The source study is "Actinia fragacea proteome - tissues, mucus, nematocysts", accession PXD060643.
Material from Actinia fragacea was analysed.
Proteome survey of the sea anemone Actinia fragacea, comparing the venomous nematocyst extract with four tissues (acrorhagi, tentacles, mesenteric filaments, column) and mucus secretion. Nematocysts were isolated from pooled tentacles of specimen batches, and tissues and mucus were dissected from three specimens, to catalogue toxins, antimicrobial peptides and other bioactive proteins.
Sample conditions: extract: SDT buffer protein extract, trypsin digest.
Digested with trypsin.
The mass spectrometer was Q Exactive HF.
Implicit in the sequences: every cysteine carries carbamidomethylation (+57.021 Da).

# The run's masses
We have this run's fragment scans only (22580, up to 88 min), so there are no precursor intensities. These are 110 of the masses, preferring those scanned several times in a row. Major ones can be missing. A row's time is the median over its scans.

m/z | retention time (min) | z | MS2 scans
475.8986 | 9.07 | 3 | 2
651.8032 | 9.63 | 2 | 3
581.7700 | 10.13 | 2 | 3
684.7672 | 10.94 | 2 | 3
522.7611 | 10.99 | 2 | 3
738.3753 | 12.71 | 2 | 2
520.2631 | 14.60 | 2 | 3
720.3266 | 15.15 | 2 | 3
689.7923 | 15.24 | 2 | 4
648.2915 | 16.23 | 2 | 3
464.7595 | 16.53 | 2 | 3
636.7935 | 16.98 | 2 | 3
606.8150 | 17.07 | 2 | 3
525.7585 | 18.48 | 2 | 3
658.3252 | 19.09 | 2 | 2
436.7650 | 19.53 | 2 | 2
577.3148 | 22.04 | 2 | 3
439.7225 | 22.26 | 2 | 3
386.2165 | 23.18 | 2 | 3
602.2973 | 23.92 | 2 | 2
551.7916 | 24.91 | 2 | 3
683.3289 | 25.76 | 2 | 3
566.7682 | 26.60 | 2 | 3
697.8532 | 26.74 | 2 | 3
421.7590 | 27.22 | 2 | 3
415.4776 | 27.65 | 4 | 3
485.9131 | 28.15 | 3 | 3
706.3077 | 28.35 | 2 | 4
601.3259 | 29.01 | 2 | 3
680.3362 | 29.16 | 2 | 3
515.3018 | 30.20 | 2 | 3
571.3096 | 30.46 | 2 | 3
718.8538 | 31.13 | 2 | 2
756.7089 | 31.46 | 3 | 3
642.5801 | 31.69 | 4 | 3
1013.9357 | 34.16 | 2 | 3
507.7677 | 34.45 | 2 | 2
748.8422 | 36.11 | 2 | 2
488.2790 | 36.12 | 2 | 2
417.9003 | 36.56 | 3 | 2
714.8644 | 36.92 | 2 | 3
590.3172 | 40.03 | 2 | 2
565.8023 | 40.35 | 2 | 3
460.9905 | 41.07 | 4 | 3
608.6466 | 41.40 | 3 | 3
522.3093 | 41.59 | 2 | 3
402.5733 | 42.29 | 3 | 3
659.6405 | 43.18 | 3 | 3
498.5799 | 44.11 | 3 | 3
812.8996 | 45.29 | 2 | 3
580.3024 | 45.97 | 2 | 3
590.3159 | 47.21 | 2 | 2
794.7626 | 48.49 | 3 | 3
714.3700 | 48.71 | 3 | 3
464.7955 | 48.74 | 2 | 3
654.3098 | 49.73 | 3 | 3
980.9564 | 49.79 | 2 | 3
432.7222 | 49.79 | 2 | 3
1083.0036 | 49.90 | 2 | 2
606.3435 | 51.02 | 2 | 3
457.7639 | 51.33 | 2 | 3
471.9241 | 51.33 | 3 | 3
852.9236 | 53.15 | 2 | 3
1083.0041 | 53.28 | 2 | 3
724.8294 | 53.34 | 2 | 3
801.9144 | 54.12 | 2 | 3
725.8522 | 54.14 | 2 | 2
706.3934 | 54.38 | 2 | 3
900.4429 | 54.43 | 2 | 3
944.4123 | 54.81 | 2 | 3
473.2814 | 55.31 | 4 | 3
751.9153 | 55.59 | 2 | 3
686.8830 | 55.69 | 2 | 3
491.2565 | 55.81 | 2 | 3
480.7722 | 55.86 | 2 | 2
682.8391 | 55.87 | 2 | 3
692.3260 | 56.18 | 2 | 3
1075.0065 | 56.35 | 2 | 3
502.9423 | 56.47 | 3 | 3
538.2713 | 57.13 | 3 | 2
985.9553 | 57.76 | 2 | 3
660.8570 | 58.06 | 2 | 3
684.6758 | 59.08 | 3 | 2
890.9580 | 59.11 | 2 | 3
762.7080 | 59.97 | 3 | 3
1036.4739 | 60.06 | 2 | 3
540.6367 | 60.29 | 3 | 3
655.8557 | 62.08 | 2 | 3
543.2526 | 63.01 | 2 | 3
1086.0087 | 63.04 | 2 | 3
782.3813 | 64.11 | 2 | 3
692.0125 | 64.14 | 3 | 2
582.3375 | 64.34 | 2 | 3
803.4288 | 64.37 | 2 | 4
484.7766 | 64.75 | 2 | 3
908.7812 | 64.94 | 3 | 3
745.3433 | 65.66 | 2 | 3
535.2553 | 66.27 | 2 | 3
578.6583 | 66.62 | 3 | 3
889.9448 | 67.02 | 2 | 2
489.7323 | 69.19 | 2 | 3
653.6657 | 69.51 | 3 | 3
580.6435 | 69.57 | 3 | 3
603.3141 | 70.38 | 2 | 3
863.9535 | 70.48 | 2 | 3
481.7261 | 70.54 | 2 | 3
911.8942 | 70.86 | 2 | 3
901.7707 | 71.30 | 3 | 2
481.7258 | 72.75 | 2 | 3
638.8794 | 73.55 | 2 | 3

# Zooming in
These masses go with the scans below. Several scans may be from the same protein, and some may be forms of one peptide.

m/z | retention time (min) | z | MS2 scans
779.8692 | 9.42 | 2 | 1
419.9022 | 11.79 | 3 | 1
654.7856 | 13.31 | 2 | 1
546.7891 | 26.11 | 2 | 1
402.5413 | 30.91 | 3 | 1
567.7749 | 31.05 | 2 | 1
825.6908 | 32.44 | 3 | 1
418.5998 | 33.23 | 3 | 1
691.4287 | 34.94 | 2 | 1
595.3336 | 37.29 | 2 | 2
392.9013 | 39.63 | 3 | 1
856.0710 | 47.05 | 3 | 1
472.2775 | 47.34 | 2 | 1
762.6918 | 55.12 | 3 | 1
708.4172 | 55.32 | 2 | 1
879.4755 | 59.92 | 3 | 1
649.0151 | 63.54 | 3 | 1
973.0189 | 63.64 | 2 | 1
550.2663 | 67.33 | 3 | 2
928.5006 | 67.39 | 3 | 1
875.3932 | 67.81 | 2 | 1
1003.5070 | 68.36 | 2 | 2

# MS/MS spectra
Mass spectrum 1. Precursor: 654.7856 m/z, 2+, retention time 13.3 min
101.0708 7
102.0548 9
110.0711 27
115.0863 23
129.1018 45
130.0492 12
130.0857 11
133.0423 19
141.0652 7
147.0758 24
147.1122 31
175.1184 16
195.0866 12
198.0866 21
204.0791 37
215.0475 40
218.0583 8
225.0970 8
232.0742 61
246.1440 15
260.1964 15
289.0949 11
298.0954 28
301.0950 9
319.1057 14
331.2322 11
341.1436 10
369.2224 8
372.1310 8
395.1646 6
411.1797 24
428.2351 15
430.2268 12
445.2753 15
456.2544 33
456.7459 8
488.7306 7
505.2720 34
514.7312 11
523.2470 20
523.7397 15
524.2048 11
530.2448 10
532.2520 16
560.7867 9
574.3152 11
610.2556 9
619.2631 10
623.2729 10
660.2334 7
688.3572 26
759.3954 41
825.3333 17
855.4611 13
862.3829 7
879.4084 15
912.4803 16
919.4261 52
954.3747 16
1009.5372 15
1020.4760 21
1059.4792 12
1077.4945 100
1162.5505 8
Best candidate: ACGTCANENALK
Posterior probability: 99%
From: (S)-3-amino-2-methylpropionate transaminase (LOC116302375, A0A6P8IM98, Actinia tenebrosa)
Peak assignments:
  1077.4945 y10
  232.0742 b2
  919.4261 y8
  129.1018 y1-H2O
  759.3954 y7
  204.0791 a2
  147.1122 y1
  688.3572 y6
  1020.4760 y9
  133.0423 C(cam) immonium
  260.1964 y2
  445.2753 y4
  319.1057 int(CGT)
  1059.4792 y10-H2O
  574.3152 y5
  130.0857 y1-NH3
  331.2322 y3
  289.0949 b3
  530.2448 y10-H2O++
  619.2631 y11++
  102.0548 E immonium
  610.2556 y11-H2O++
  301.0950 int(CGT-H2O)
  218.0583 int(CG)
  372.1310 b4-H2O

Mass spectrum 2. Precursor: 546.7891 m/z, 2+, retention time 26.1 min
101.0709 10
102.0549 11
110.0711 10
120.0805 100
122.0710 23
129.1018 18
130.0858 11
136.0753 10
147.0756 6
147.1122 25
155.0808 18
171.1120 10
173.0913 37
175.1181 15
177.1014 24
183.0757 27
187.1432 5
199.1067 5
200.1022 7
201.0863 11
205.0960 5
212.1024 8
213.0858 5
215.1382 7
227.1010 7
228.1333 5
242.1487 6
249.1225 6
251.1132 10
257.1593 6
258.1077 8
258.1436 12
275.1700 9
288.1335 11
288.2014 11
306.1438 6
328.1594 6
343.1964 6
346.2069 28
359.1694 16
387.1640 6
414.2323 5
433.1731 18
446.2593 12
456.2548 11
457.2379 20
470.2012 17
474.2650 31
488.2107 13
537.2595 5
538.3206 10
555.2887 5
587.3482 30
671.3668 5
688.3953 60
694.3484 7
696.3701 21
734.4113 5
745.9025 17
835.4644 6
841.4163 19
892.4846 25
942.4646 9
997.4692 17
Best candidate: EAGFTIQAQK
Posterior probability: 99%
From: guanylate kinase (LOC116288068, A0A6P8H575, Actinia tenebrosa)
Peak assignments:
  120.0805 F immonium
  688.3953 y6
  173.0913 a2
  474.2650 y4
  587.3482 y5
  346.2069 y3
  183.0757 b2-H2O
  147.1122 y1
  892.4846 y8
  177.1014 int(GF-CO)
  457.2379 y4-NH3
  129.1018 y1-H2O
  488.2107 b5-H2O
  258.1436 y2-NH3
  201.0863 b2
  130.0858 y1-NH3
  102.0549 a1
  288.1335 int(GFT-H2O)
  456.2548 y4-H2O
  101.0709 Q immonium
  275.1700 y2
  258.1077 b3
  200.1022 int(QA)
  215.1382 int(TI)
  343.1964 int(TIQ)
  249.1225 int(FT)
  306.1438 int(GFT)
  835.4644 y7
  328.1594 int(QAQ)
  242.1487 int(IQ)
  257.1593 y2-H2O
  387.1640 b4-H2O
  205.0960 int(GF)
  187.1432 int(TI-CO)
  414.2323 int(TIQA)
  671.3668 y6-NH3

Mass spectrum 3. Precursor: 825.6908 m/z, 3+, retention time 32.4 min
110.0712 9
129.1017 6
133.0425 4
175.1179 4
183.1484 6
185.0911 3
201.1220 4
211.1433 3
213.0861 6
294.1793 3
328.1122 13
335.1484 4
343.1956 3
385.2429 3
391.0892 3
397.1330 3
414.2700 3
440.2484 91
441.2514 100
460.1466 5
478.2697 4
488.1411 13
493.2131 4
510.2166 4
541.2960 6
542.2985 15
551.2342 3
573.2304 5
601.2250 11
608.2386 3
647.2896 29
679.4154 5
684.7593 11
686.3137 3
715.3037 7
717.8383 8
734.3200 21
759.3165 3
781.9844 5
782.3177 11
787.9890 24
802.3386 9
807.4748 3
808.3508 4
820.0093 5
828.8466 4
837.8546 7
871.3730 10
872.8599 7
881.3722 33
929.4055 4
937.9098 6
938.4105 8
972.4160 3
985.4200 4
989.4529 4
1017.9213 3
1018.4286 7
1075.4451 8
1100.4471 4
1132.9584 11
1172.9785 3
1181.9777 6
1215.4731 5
Best candidate: IPDDCISASSTLDDNHSPSQCR
Posterior probability: 99%
From: guanylate kinase (LOC116288068, A0A6P8H575, Actinia tenebrosa)
Peak assignments:
  881.3722 y16++
  647.2896 y5
  787.9890 y21+++
  734.3200 y6
  328.1122 int(PDD)
  488.1411 int(PDDC)
  601.2250 b5
  1132.9584 y20++
  871.3730 y7
  110.0712 H immonium
  802.3386 y14++
  1075.4451 y19++
  938.4105 y17++ isotope
  1018.4286 y18++ isotope
  715.3037 y12++
  837.8546 y15++
  872.8599 y16-NH3++
  937.9098 y17++
  183.1484 a2
  1215.4731 y10
  820.0093 prec-NH3+++
  573.2304 a5
  493.2131 y8++
  985.4200 y8
  175.1179 y1
  929.4055 y17-NH3++
  335.1484 y2
  828.8466 y15-H2O++
  133.0425 C(cam) immonium
  1100.4471 y9
  391.0892 int(DDC)
  608.2386 y10++
  1017.9213 y18++
  1172.9785 y21-NH3++
  211.1433 b2

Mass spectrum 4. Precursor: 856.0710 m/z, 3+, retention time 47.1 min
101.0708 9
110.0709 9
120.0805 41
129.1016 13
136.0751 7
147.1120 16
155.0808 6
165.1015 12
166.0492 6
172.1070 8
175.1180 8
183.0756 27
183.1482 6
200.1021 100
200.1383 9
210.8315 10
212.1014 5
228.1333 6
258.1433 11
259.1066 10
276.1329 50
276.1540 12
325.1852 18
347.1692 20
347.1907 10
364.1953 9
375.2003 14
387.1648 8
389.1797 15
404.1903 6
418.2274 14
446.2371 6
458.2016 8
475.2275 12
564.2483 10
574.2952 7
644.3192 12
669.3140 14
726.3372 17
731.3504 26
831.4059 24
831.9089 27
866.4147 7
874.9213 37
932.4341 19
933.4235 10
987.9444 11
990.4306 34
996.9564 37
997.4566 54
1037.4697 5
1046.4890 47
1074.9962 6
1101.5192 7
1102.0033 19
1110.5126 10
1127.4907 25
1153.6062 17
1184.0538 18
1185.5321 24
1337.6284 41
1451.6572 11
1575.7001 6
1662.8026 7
Best candidate: AQFQVEDSPINPLHGSDSPEAAEK
Posterior probability: 99%
From: guanylate kinase (LOC116288068, A0A6P8H575, Actinia tenebrosa)
Peak assignments:
  200.1021 b2
  997.4566 y19++ isotope
  276.1329 int(QF)
  1046.4890 y20++
  1337.6284 y13
  120.0805 F immonium
  874.9213 y17++
  996.9564 y19++
  990.4306 y10
  831.9089 y16++ isotope
  183.0756 b2-NH3
  731.3504 y7
  1127.4907 y11
  831.4059 y16++
  347.1692 b3
  1102.0033 b21-NH3++
  932.4341 y18++
  325.1852 int(PIN)
  1184.0538 y22++
  726.3372 y14++
  147.1120 y1
  669.3140 y13++
  375.2003 int(FQV)
  418.2274 y4
  129.1016 y1-H2O
  475.2275 b4
  644.3192 y6
  276.1540 y2
  258.1433 y2-H2O
  1451.6572 y14
  987.9444 y19-H2O++
  564.2483 y11++
  347.1907 y3
  1110.5126 b21++
  200.1383 int(QV-CO)
  101.0708 Q immonium
  110.0709 H immonium
  458.2016 b4-NH3
  172.1070 a2
  866.4147 y17-NH3++
  574.2952 b5
  1074.9962 b20++
  228.1333 int(QV)
  404.1903 int(QFQ)
  212.1014 int(NP)

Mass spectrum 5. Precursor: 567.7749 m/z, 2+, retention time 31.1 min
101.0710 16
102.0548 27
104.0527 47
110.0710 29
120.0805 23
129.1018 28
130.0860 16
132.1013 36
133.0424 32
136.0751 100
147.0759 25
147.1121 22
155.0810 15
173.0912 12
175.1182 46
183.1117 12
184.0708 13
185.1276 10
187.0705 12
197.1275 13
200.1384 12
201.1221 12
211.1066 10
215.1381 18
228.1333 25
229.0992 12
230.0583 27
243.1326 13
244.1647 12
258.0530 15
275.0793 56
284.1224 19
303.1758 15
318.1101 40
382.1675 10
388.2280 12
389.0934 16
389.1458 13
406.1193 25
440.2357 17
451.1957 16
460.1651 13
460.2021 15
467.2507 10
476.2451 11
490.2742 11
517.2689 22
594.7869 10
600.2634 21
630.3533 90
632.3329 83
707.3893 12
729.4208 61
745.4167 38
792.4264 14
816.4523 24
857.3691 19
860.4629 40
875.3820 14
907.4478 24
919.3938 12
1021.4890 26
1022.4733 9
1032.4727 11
Best candidate: CNMVLENVR
Posterior probability: 99%
From: Small nuclear ribonucleoprotein Sm D2 (LOC116288406, A0A6P8H6S3, Actinia tenebrosa)
Peak assignments:
  630.3533 y5
  729.4208 y6
  275.0793 b2
  104.0527 M immonium
  175.1182 y1
  860.4629 y7
  133.0424 a1
  102.0548 E immonium
  406.1193 b3
  517.2689 y4
  600.2634 b5-H2O
  389.0934 b3-NH3
  258.0530 b2-NH3
  388.2280 y3

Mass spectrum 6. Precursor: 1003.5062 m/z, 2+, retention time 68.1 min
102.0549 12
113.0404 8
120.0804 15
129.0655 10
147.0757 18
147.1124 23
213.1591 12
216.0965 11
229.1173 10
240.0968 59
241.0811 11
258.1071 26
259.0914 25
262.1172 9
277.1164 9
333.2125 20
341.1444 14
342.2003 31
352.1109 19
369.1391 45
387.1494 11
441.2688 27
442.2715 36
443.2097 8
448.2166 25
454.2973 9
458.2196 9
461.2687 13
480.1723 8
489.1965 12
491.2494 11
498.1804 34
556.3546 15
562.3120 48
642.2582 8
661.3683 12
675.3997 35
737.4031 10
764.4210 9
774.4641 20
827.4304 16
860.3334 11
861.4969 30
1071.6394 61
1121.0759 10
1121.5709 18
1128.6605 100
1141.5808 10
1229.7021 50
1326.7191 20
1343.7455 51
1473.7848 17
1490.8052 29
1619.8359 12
Best candidate: EQEEFNTGPLSVLTQSVK
Posterior probability: 99%
From: Small nuclear ribonucleoprotein Sm D2 (LOC116288406, A0A6P8H6S3, Actinia tenebrosa)
Peak assignments:
  1128.6605 y11
  1071.6394 y10
  240.0968 b2-H2O
  1343.7455 y13
  1229.7021 y12
  562.3120 y5
  369.1391 b3-H2O
  675.3997 y6
  498.1804 b4-H2O
  861.4969 y8
  1490.8052 y14
  258.1071 b2
  259.0914 int(EE)
  147.1124 y1
  1326.7191 y13-NH3
  774.4641 y7
  333.2125 y3
  1473.7848 y14-NH3
  120.0804 F immonium
  461.2687 y4
  102.0549 a1
  1619.8359 y15
  213.1591 int(VL)
  216.0965 int(NT)
  241.0811 b2-NH3
  860.3334 b7-H2O
  387.1494 b3
  737.4031 y14-NH3++
  262.1172 int(FN)
  277.1164 int(EF)

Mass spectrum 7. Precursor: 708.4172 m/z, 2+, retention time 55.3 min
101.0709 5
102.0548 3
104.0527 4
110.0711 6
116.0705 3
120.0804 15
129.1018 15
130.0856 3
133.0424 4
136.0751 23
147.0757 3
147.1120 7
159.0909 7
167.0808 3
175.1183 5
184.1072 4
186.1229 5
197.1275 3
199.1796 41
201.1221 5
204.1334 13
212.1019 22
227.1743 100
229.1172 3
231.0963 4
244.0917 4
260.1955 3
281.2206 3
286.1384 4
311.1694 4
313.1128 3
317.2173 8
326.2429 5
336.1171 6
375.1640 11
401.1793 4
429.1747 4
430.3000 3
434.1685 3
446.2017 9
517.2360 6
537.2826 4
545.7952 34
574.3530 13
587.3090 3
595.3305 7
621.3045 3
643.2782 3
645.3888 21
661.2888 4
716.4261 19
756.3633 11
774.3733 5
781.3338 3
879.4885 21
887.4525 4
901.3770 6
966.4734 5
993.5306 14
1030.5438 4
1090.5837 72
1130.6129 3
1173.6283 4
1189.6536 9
Best candidate: ILVPNYAAGSIIGK
Posterior probability: 99%
From: RNA-binding protein Nova-1-like isoform X1 (LOC116301726, A0A6P8IIV0, Actinia tenebrosa)
Peak assignments:
  227.1743 b2
  1090.5837 y11
  199.1796 a2
  545.7952 y11++
  136.0751 Y immonium
  212.1019 int(PN)
  879.4885 y9
  645.3888 y7
  716.4261 y8
  129.1018 y1-H2O
  993.5306 y10
  204.1334 y2
  574.3530 y6
  375.1640 int(PNY)
  1189.6536 y12
  446.2017 int(PNYA)
  317.2173 y3
  595.3305 y12++
  147.1120 y1
  517.2360 int(PNYAA)
  186.1229 y2-H2O
  326.2429 b3
  201.1221 int(SI)
  184.1072 int(PN-CO)
  537.2826 y11-NH3++
  311.1694 int(VPN)
  130.0856 y1-NH3
  430.3000 y4
  197.1275 int(VP)

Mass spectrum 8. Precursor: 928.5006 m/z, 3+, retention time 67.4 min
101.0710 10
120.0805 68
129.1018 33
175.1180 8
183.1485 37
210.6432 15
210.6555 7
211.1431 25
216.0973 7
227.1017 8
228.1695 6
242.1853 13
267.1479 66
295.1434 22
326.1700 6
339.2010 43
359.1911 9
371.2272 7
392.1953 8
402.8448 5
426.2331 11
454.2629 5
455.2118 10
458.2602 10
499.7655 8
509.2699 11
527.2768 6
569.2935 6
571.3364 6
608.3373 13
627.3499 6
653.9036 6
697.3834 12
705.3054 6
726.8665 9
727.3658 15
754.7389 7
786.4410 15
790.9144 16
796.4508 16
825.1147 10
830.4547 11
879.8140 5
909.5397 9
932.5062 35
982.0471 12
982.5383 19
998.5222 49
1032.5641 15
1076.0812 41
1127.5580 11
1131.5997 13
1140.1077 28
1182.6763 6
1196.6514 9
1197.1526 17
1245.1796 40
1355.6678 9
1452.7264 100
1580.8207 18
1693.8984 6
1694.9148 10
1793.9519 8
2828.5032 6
Best candidate: FFPLQSTVAVIKPEVEPDQQEIIR
Posterior probability: 99%
From: guanylate kinase (LOC116288068, A0A6P8H575, Actinia tenebrosa)
Peak assignments:
  1452.7264 y12
  120.0805 F immonium
  267.1479 a2
  998.5222 y8
  339.2010 int(PLQ)
  1076.0812 y19++
  1245.1796 y22++
  183.1485 int(PL-CO)
  932.5062 y16++
  1140.1077 y20++
  211.1431 int(PL)
  295.1434 b2
  1580.8207 y13
  1197.1526 y21++ isotope
  790.9144 y13++
  786.4410 y6
  1032.5641 y18++
  727.3658 y12++ isotope
  242.1853 int(IK)
  1131.5997 y20-NH3++
  982.0471 y17++
  1127.5580 y9
  426.2331 int(PLQS)
  830.4547 y22+++
  101.0710 Q immonium
  455.2118 int(PEVE)
  1694.9148 y14 isotope
  1355.6678 y11
  359.1911 int(STVA)
  1196.6514 y21++
  726.8665 y12++
  392.1953 b3
  227.1017 int(PE)
  175.1180 y1
  499.7655 y8++
  216.0973 int(QS)
  371.2272 int(TVAV)
  1693.8984 y14
  527.2768 int(PLQST)
  326.1700 int(PEV)
  454.2629 int(KPEV)

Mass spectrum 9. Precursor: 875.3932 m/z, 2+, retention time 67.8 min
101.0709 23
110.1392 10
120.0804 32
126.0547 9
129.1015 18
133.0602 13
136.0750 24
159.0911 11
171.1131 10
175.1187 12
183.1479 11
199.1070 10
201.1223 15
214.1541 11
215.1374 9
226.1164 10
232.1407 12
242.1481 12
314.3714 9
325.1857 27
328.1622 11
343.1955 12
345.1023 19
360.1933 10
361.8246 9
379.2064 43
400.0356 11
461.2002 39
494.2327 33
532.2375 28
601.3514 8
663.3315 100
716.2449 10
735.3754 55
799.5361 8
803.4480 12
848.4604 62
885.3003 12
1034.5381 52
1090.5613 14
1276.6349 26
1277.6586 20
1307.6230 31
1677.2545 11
Best candidate: DNDENQWIQIDFGR
Posterior probability: 99%
From: guanylate kinase (LOC116288068, A0A6P8H575, Actinia tenebrosa)
Peak assignments:
  848.4604 y7
  735.3754 y6
  1034.5381 y8
  379.2064 y3
  494.2327 y4
  120.0804 F immonium
  1276.6349 y10
  101.0709 Q immonium
  345.1023 b3
  175.1187 y1
  885.3003 b7-NH3
  242.1481 int(IQ)
  232.1407 y2
  159.0911 W immonium
  214.1541 int(IQ-CO)
  716.2449 b6

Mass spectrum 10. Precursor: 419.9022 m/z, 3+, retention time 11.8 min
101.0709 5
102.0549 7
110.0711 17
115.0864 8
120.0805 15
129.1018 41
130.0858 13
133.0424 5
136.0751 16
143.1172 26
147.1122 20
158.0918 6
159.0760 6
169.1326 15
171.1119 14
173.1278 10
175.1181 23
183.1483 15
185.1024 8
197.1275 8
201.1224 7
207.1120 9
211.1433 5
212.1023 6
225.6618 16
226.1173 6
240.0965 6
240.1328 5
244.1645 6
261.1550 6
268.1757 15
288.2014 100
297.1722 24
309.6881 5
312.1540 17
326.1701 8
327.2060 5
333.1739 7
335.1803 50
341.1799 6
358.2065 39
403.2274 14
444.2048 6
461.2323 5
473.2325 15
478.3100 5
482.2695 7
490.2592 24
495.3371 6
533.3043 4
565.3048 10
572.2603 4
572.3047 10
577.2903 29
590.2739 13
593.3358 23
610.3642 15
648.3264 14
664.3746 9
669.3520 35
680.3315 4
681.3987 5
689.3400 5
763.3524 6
Best candidate: KRPLDASSDIR
Posterior probability: 99%
From: RNA-binding protein Nova-1-like isoform X1 (LOC116301726, A0A6P8IIV0, Actinia tenebrosa)
Peak assignments:
  288.2014 y2
  577.2903 y5
  297.1722 b5-NH3++
  490.2592 y4
  593.3358 b5-NH3
  175.1181 y1
  473.2325 y4-NH3
  610.3642 b5
  268.1757 b2-NH3
  403.2274 y3
  648.3264 y6
  664.3746 b6-NH3
  326.1701 int(PLD)
  482.2695 int(RPLD)
  763.3524 y7
  495.3371 b4
  158.0918 y1-NH3
  681.3987 b6
  478.3100 b4-NH3

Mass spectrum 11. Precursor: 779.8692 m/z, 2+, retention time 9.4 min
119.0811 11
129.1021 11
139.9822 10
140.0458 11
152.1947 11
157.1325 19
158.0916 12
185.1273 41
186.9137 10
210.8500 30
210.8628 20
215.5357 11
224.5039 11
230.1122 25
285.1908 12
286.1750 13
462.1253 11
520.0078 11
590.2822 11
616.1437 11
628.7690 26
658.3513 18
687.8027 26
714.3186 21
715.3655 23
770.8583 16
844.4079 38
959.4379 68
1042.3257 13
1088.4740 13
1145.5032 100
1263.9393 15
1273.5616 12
Best candidate: IATQGEN[Deamidated]GESTSHVK
Posterior probability: 99%
From: guanylate kinase (LOC116288068, A0A6P8H575, Actinia tenebrosa)
Peak assignments:
  1145.5032 y11
  959.4379 y9
  185.1273 b2
  844.4079 y8
  687.8027 y13++
  628.7690 y12-NH3++
  230.1122 int(TQ)
  714.3186 y14-H2O++
  157.1325 a2
  658.3513 y6
  770.8583 prec-H2O++
  1088.4740 y10
  286.1750 b3
  1273.5616 y12
  129.1021 y1-H2O

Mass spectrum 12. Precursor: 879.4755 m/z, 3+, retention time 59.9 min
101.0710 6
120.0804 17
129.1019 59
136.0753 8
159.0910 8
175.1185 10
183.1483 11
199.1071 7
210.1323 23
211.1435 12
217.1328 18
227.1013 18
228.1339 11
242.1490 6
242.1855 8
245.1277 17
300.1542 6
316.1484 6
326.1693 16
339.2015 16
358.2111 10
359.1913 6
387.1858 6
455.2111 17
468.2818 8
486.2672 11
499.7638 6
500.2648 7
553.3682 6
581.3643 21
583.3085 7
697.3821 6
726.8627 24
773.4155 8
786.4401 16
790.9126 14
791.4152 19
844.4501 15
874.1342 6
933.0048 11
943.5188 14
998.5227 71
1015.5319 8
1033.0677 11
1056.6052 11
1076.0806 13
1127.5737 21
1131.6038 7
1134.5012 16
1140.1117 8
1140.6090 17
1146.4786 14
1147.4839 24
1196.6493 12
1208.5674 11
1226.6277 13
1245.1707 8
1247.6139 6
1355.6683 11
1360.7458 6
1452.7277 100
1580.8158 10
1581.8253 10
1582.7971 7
Compared with scan 8, the neutral mass is about 147.08 Da lighter. Shared peaks include scan 8's y12, y12++, y13, y13++, y19++, y20++, y21++ and y22++. Shifted by that mass: that scan's b3 to 245.1277 (b2 here).
Best candidate: FPLQSTVAVIKPEVEPDQQEIIR
Posterior probability: 90%
From: guanylate kinase (LOC116288068, A0A6P8H575, Actinia tenebrosa)
Peak assignments:
  1452.7277 y12
  998.5227 y8
  726.8627 y12++
  1127.5737 y9
  791.4152 y13++ isotope
  227.1013 int(PE)
  217.1328 a2
  1140.6090 y20++ isotope
  245.1277 b2
  120.0804 F immonium
  455.2111 int(PEVE)
  326.1693 int(PEV)
  339.2015 int(PLQ)
  786.4401 y6
  844.4501 b8
  943.5188 b9
  790.9126 y13++
  1226.6277 y10
  1076.0806 y19++
  211.1435 int(PL)
  1196.6493 y21++
  183.1483 int(PL-CO)
  1056.6052 b10
  486.2672 b4
  1355.6683 y11
  1581.8253 y13 isotope
  175.1185 y1
  1580.8158 y13
  358.2111 b3
  242.1855 int(IK)
  1140.1117 y20++
  468.2818 int(IKPE)
  773.4155 b7
  1245.1707 y22++
  199.1071 int(PE-CO)
  1131.6038 y20-NH3++
  500.2648 y8++ isotope
  242.1490 int(LQ)
  359.1913 int(STVA)
  697.3821 b13-NH3++
  499.7638 y8++
  101.0710 Q immonium

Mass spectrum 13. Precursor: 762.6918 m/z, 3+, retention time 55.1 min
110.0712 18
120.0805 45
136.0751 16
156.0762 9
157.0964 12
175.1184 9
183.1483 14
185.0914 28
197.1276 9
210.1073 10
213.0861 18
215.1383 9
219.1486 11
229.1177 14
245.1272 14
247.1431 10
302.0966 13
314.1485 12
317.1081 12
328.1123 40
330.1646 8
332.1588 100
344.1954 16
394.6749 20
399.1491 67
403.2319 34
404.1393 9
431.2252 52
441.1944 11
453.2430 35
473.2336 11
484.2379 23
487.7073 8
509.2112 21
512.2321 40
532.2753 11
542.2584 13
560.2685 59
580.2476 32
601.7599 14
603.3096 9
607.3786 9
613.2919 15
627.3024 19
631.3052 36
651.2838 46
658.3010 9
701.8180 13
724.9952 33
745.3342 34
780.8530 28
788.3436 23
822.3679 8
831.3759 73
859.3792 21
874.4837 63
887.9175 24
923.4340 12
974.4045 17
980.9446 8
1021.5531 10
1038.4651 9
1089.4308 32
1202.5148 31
Best candidate: IPDDAITASSILDDAHAASSCR
Posterior probability: 99%
From: guanylate kinase (LOC116288068, A0A6P8H575, Actinia tenebrosa)
Peak assignments:
  831.3759 y16++
  399.1491 int(PDDA)
  651.2838 y6
  328.1123 int(PDD)
  512.2321 b5
  745.3342 y14++
  724.9952 y21+++
  1089.4308 y10
  580.2476 y5
  1202.5148 y11
  780.8530 y15++
  887.9175 y17++
  788.3436 y7
  484.2379 a5
  859.3792 y8
  509.2112 y4
  394.6749 y7++
  110.0712 H immonium
  974.4045 y9
  601.7599 y11++
  183.1483 a2
  302.0966 int(DDA)
  701.8180 y13++
  923.4340 y18++
  441.1944 b4
  1038.4651 y20++
  175.1184 y1
  658.3010 y12++
  487.7073 y9++
  980.9446 y19++
  822.3679 y16-H2O++

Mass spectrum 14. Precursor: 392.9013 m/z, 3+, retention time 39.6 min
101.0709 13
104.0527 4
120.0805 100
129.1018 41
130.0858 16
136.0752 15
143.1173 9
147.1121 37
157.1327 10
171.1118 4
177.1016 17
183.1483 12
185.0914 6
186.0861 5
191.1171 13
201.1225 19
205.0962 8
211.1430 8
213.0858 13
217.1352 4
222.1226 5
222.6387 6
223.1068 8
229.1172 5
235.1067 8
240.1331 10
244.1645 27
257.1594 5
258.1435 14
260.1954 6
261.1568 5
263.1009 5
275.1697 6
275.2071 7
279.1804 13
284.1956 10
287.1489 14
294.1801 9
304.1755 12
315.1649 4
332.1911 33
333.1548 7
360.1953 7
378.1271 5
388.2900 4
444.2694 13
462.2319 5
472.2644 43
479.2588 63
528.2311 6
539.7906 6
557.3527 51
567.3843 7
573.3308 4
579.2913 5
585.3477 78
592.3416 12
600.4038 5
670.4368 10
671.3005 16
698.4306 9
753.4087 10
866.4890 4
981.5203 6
Best candidate: FRPALIFGQK
Posterior probability: 99%
From: (S)-3-amino-2-methylpropionate transaminase (LOC116302375, A0A6P8IM98, Actinia tenebrosa)
Peak assignments:
  120.0805 F immonium
  585.3477 b5
  479.2588 y4
  557.3527 a5
  472.2644 b4
  129.1018 y1-H2O
  147.1121 y1
  332.1911 y3
  177.1016 int(FG-CO)
  130.0858 y1-NH3
  258.1435 y2-NH3
  287.1489 b2-NH3
  101.0709 Q immonium
  444.2694 a4
  304.1755 b2
  592.3416 y5
  670.4368 a6
  240.1331 y4++
  698.4306 b6
  205.0962 int(FG)
  333.1548 int(FGQ)
  275.1697 y2
  257.1594 y2-H2O
  186.0861 int(GQ)
  261.1568 int(IF)
  462.2319 y4-NH3
  315.1649 y3-NH3
Probably co-isolated: VPDISDYIKK [z=3] - y2 275.2071, y3 388.2900, y6 753.4087, y7 866.4890, y8 981.5203

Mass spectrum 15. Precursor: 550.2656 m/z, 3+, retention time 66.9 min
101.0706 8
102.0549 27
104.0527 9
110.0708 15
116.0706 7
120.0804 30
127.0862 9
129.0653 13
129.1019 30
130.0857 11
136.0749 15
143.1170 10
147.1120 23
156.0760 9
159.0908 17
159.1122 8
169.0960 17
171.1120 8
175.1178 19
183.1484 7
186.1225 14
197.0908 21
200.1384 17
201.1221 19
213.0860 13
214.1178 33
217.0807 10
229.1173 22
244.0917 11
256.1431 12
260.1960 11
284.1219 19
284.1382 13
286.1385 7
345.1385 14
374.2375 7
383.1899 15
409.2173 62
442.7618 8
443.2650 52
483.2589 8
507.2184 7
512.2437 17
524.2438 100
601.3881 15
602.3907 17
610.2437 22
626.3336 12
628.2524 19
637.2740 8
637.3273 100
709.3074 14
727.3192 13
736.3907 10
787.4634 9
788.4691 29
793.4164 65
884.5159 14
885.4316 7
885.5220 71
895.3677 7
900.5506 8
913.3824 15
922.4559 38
Best candidate: AGDTPDAVEGVIDSFR
Posterior probability: 99%
From: guanylate kinase (LOC116288068, A0A6P8H575, Actinia tenebrosa)
Peak assignments:
  524.2438 y4
  637.3273 y5
  793.4164 y7
  409.2173 y3
  922.4559 y8
  120.0804 F immonium
  102.0549 E immonium
  229.1173 int(VE)
  610.2437 b7-H2O
  201.1221 int(VE-CO)
  175.1178 y1
  284.1219 int(PDA)
  628.2524 b7
  913.3824 b10
  383.1899 int(PDAV)
  345.1385 b4
  709.3074 b8-H2O
  727.3192 b8
  129.0653 b2
  213.0860 int(PD)
  244.0917 b3
  143.1170 int(AV-CO)
  736.3907 y6
  217.0807 int(DT)
  101.0706 a2
  171.1120 int(AV)
  286.1385 int(DAV)
  895.3677 b10-H2O
  507.2184 y4-NH3

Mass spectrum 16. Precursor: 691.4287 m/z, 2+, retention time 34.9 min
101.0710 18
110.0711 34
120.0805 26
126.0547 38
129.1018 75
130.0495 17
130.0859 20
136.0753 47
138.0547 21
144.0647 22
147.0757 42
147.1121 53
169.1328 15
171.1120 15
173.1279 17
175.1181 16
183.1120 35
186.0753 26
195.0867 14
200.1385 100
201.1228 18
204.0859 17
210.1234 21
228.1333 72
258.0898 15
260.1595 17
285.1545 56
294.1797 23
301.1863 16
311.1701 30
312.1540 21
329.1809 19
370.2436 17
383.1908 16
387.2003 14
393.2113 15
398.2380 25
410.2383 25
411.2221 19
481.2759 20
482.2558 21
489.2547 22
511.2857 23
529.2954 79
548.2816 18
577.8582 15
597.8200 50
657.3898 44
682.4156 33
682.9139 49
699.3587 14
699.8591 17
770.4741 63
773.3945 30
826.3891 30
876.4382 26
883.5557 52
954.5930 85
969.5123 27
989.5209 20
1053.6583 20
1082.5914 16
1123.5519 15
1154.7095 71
Best candidate: QVTVAIIKPDAVK
Posterior probability: 90%
From: guanylate kinase (LOC116288068, A0A6P8H575, Actinia tenebrosa)
Peak assignments:
  200.1385 a2
  954.5930 y9
  529.2954 y5
  129.1018 y1-H2O
  228.1333 b2
  1154.7095 y11
  770.4741 y7
  147.1121 y1
  883.5557 y8
  682.9139 prec-NH3++
  657.3898 y6
  183.1120 int(VT-H2O)
  682.4156 prec-H2O++
  311.1701 b3-H2O
  410.2383 b4-H2O
  511.2857 y5-H2O
  482.2558 b5-NH3
  210.1234 b2-H2O
  312.1540 b3-NH3
  130.0859 y1-NH3
  481.2759 b5-H2O
  1053.6583 y10
  411.2221 b4-NH3
  329.1809 b3
  101.0710 a1
  201.1228 int(VT)
  173.1279 int(VT-CO)
  301.1863 a3
  383.1908 int(PDAV)
  577.8582 y11++
  171.1120 int(VA)

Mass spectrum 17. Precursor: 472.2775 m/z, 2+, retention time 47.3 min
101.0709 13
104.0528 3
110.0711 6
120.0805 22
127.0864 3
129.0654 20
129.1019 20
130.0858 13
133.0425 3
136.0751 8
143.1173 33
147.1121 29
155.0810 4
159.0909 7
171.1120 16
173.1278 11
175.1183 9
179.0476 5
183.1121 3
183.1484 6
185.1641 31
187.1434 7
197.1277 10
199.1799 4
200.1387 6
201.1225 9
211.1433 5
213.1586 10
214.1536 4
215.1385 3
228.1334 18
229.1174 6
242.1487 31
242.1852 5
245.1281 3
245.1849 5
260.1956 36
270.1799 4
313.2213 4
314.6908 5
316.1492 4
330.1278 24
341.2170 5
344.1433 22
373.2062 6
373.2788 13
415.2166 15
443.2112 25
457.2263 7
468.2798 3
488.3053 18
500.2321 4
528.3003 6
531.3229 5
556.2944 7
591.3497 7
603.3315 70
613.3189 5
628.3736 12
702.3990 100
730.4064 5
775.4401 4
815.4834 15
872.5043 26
Best candidate: AGLVDDIIK
Posterior probability: 99%
From: guanylate kinase (LOC116288068, A0A6P8H575, Actinia tenebrosa)
Peak assignments:
  702.3990 y6
  603.3315 y5
  260.1956 y2
  143.1173 int(GL-CO)
  185.1641 int(LV-CO)
  242.1487 b3
  147.1121 y1
  872.5043 y8
  443.2112 int(LVDD)
  330.1278 int(VDD)
  344.1433 int(DDI)
  129.0654 b2
  129.1019 y1-H2O
  488.3053 y4
  171.1120 int(GL)
  815.4834 y7
  130.0858 y1-NH3
  101.0709 a2
  373.2788 y3
  213.1586 int(LV)
  201.1225 int(DI-CO)
  457.2263 int(DDII)
  229.1174 int(DI)
  242.1852 y2-H2O
  341.2170 b4
  313.2213 a4
  214.1536 a3
  270.1799 int(GLV)

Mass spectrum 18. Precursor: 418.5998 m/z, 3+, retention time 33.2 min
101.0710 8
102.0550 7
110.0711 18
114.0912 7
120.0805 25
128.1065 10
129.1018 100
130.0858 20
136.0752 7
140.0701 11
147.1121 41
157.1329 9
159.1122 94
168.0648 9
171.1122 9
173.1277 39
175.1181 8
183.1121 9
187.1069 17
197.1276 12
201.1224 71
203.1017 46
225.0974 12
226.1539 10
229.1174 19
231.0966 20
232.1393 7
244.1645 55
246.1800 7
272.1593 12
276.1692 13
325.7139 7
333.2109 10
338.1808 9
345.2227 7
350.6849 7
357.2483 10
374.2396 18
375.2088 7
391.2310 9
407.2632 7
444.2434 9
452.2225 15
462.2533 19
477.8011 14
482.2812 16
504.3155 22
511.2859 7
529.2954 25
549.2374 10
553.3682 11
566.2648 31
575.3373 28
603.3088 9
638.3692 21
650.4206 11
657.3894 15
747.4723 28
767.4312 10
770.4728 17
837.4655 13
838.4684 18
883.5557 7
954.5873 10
Against scan 16, this peptide measures about 128.07 Da lighter. Recurring here: that scan's y1, y5, y6, y7, y8 and y9. Moved by the same mass: that scan's b3 to 201.1224 (b2 here).
Best candidate: VTVAIIKPDAVK
Posterior probability: 99%
From: guanylate kinase (LOC116288068, A0A6P8H575, Actinia tenebrosa)
Peak assignments:
  129.1018 y1-H2O
  159.1122 y3++
  201.1224 b2
  147.1121 y1
  173.1277 a2
  529.2954 y5
  130.0858 y1-NH3
  770.4728 y7
  657.3894 y6
  477.8011 y9++
  272.1593 int(TVA)
  954.5873 y9
  183.1121 b2-H2O
  511.2859 y5-H2O
  246.1800 y2
  883.5557 y8

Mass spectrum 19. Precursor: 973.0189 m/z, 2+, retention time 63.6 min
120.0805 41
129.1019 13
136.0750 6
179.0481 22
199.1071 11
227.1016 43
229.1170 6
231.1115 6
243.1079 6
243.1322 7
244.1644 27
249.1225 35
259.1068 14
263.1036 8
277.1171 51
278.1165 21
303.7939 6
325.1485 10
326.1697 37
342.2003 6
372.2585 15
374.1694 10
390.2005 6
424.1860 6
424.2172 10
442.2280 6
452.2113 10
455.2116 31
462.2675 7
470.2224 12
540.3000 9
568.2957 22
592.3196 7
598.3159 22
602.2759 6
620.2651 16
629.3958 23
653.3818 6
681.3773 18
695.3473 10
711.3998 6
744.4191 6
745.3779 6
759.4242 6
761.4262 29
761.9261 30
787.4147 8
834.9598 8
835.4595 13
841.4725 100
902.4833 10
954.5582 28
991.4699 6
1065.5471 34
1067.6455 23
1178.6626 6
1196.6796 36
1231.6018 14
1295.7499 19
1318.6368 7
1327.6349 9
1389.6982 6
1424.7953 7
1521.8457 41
Best candidate: EFFPEVELLPDGTVKPK
Posterior probability: 99%
From: guanylate kinase (LOC116288068, A0A6P8H575, Actinia tenebrosa)
Peak assignments:
  841.4725 y8
  277.1171 b2
  227.1016 int(PE)
  120.0805 F immonium
  1521.8457 y14
  326.1697 int(PEV)
  1196.6796 y11
  249.1225 a2
  455.2116 int(PEVE)
  761.9261 y14++ isotope
  761.4262 y14++
  954.5582 y9
  244.1644 y2
  1067.6455 y10
  629.3958 y6
  568.2957 int(PEVEL)
  598.3159 int(PDGTVK)
  1295.7499 y12
  681.3773 int(PEVELL)
  372.2585 y3
  259.1068 b2-H2O
  129.1019 y1-H2O
  835.4595 y15++ isotope
  470.2224 int(PDGTV)
  199.1071 int(PE-CO)
  374.1694 int(FPE)
  834.9598 y15++
  1424.7953 y13
  243.1322 int(EL)
  342.2003 int(VEL)
  1178.6626 y11-H2O
  991.4699 b8
  744.4191 y7
  229.1170 int(EV)
  424.1860 b3

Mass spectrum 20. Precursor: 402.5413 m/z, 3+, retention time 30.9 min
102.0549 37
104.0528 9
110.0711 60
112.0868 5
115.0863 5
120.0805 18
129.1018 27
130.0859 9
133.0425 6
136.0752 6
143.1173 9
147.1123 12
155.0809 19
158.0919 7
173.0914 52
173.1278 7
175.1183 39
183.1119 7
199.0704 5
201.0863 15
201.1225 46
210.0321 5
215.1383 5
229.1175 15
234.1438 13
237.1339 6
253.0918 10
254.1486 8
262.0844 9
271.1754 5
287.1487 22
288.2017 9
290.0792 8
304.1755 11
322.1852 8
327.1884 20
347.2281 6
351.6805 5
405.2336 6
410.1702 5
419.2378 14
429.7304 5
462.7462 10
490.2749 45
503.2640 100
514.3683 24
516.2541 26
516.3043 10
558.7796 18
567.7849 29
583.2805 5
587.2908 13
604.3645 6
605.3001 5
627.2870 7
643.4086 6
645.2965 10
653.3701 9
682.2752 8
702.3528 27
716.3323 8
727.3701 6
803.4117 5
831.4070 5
Best candidate: AEFRPDAPFR
Posterior probability: 99%
From: (S)-3-amino-2-methylpropionate transaminase (LOC116302375, A0A6P8IM98, Actinia tenebrosa)
Peak assignments:
  503.2640 y8++
  173.0914 a2
  490.2749 y4
  175.1183 y1
  102.0549 E immonium
  567.7849 y9++
  702.3528 y6
  516.2541 int(FRPD)
  120.0805 F immonium
  558.7796 y9-H2O++
  201.0863 b2
  419.2378 y3
  587.2908 y5-H2O
  304.1755 y2-H2O
  716.3323 b6
  322.1852 y2
  158.0919 y1-NH3
  605.3001 y5
  351.6805 y6++
  112.0868 R-NH3 immonium
  429.7304 y7++

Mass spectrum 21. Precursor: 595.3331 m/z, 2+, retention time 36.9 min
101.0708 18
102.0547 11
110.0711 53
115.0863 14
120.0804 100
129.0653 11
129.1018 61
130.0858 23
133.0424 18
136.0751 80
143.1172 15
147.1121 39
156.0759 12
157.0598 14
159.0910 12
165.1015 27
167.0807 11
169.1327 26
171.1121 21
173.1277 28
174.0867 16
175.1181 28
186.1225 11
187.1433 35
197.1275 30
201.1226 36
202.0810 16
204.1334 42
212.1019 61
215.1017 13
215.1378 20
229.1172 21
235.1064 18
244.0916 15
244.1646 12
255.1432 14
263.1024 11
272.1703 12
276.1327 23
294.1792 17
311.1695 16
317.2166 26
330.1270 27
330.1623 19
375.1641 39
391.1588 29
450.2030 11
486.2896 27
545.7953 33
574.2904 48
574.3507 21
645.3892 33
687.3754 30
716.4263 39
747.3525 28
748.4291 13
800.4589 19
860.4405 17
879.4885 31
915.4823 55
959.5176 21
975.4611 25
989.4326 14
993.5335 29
Against scan 7, this peptide measures about 226.17 Da lighter. The peaks in common include that scan's y2, y3, y6, y7, y8, y9, y10 and y11++.
Best candidate: VPNYAAGSIIGK
Posterior probability: 99%
From: RNA-binding protein Nova-1-like isoform X1 (LOC116301726, A0A6P8IIV0, Actinia tenebrosa)
Peak assignments:
  136.0751 Y immonium
  129.1018 y1-H2O
  204.1334 y2
  716.4263 y8
  375.1641 int(PNY)
  147.1121 y1
  545.7953 y11++
  645.3892 y7
  879.4885 y9
  197.1275 b2
  993.5335 y10
  169.1327 a2
  317.2166 y3
  130.0858 y1-NH3
  574.3507 y6
  311.1695 b3
  186.1225 y2-H2O

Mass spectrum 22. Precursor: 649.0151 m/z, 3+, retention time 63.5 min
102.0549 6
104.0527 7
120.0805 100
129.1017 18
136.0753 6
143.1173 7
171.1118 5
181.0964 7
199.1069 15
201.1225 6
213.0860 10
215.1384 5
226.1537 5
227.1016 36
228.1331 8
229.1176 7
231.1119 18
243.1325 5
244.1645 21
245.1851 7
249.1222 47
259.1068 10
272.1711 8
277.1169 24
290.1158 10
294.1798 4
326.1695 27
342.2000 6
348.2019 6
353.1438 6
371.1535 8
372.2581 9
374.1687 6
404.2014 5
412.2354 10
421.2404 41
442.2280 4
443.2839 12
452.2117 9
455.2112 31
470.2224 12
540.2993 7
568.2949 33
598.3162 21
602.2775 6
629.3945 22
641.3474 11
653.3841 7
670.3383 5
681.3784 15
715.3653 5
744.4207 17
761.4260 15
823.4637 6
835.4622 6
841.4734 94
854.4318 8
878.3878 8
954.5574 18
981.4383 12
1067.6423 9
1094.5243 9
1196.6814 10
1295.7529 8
Same neutral mass as scan 19, at another charge and at about the same time. The peaks in common include that scan's y6, y7, y8, y9, y10, y11, y12 and y14++.
Best candidate: EFFPEVELLPDGTVKPK
Posterior probability: 99%
From: guanylate kinase (LOC116288068, A0A6P8H575, Actinia tenebrosa)
Peak assignments:
  120.0805 F immonium
  841.4734 y8
  249.1222 a2
  421.2404 y8++
  227.1016 int(PE)
  568.2949 int(PEVEL)
  455.2112 int(PEVE)
  326.1695 int(PEV)
  277.1169 b2
  629.3945 y6
  244.1645 y2
  598.3162 int(PDGTVK)
  954.5574 y9
  129.1017 y1-H2O
  744.4207 y7
  761.4260 y14++
  681.3784 int(PEVELL)
  199.1069 int(PE-CO)
  470.2224 int(PDGTV)
  1196.6814 y11
  259.1068 b2-H2O
  412.2354 y8-H2O++
  213.0860 int(PD)
  1067.6423 y10
  372.2581 y3
  1295.7529 y12
  371.1535 int(PDGT)
  878.3878 b7
  229.1176 int(EV)
  823.4637 y8-H2O
  342.2000 int(VEL)
  102.0549 a1
  374.1687 int(FPE)
  201.1225 int(TV)
  243.1325 int(EL)
  215.1384 int(EL-CO)
  226.1537 y2-H2O

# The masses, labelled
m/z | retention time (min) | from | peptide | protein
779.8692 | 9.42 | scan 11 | IATQGEN[Deamidated]GESTSHVK | guanylate kinase (A0A6P8H575)
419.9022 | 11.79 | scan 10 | KRPLDASSDIR | RNA-binding protein Nova-1-like isoform X1 (A0A6P8IIV0)
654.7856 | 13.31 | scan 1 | ACGTCANENALK | (S)-3-amino-2-methylpropionate transaminase (A0A6P8IM98)
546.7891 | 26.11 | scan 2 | EAGFTIQAQK | guanylate kinase (A0A6P8H575)
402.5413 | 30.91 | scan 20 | AEFRPDAPFR | (S)-3-amino-2-methylpropionate transaminase (A0A6P8IM98)
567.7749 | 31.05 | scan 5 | CNMVLENVR | Small nuclear ribonucleoprotein Sm D2 (A0A6P8H6S3)
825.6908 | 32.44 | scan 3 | IPDDCISASSTLDDNHSPSQCR | guanylate kinase (A0A6P8H575)
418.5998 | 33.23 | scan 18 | VTVAIIKPDAVK | guanylate kinase (A0A6P8H575)
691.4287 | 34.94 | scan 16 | QVTVAIIKPDAVK | guanylate kinase (A0A6P8H575)
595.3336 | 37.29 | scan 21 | VPNYAAGSIIGK | RNA-binding protein Nova-1-like isoform X1 (A0A6P8IIV0)
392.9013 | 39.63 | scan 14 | FRPALIFGQK | (S)-3-amino-2-methylpropionate transaminase (A0A6P8IM98)
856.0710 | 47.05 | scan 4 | AQFQVEDSPINPLHGSDSPEAAEK | guanylate kinase (A0A6P8H575)
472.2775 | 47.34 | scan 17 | AGLVDDIIK | guanylate kinase (A0A6P8H575)
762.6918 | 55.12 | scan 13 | IPDDAITASSILDDAHAASSCR | guanylate kinase (A0A6P8H575)
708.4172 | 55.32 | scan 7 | ILVPNYAAGSIIGK | RNA-binding protein Nova-1-like isoform X1 (A0A6P8IIV0)
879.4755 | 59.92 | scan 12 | FPLQSTVAVIKPEVEPDQQEIIR | guanylate kinase (A0A6P8H575)
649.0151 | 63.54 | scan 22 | EFFPEVELLPDGTVKPK | guanylate kinase (A0A6P8H575)
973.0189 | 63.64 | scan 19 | EFFPEVELLPDGTVKPK | guanylate kinase (A0A6P8H575)
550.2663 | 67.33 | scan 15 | AGDTPDAVEGVIDSFR | guanylate kinase (A0A6P8H575)
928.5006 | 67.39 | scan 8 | FFPLQSTVAVIKPEVEPDQQEIIR | guanylate kinase (A0A6P8H575)
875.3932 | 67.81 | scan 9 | DNDENQWIQIDFGR | guanylate kinase (A0A6P8H575)
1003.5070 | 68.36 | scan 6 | EQEEFNTGPLSVLTQSVK | Small nuclear ribonucleoprotein Sm D2 (A0A6P8H6S3)

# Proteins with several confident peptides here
- Scans 1, 14 and 20: 3 peptides of (S)-3-amino-2-methylpropionate transaminase (LOC116302375, A0A6P8IM98, Actinia tenebrosa). These scans cover residues 159-170, 365-374 and 471-480 of its 505 residues.
- Scans 2, 3, 4, 8, 9, 11, 12, 13, 15, 16, 17, 18, 19 and 22: 13 peptides of guanylate kinase (LOC116288068, A0A6P8H575, Actinia tenebrosa). These scans cover residues 223-244, 299-314, 493-516, 521-544, 549-558, 654-670, 695-716, 753-767, 847-868 and 885-898 of its 1359 residues.
- Scans 5 and 6: 2 peptides of Small nuclear ribonucleoprotein Sm D2 (LOC116288406, A0A6P8H6S3, Actinia tenebrosa). These scans cover residues 21-38 and 64-72 of its 119 residues.
- Scans 7, 10 and 21: 3 peptides of RNA-binding protein Nova-1-like isoform X1 (LOC116301726, A0A6P8IIV0, Actinia tenebrosa). These scans cover residues 27-37 and 55-68 of its 394 residues.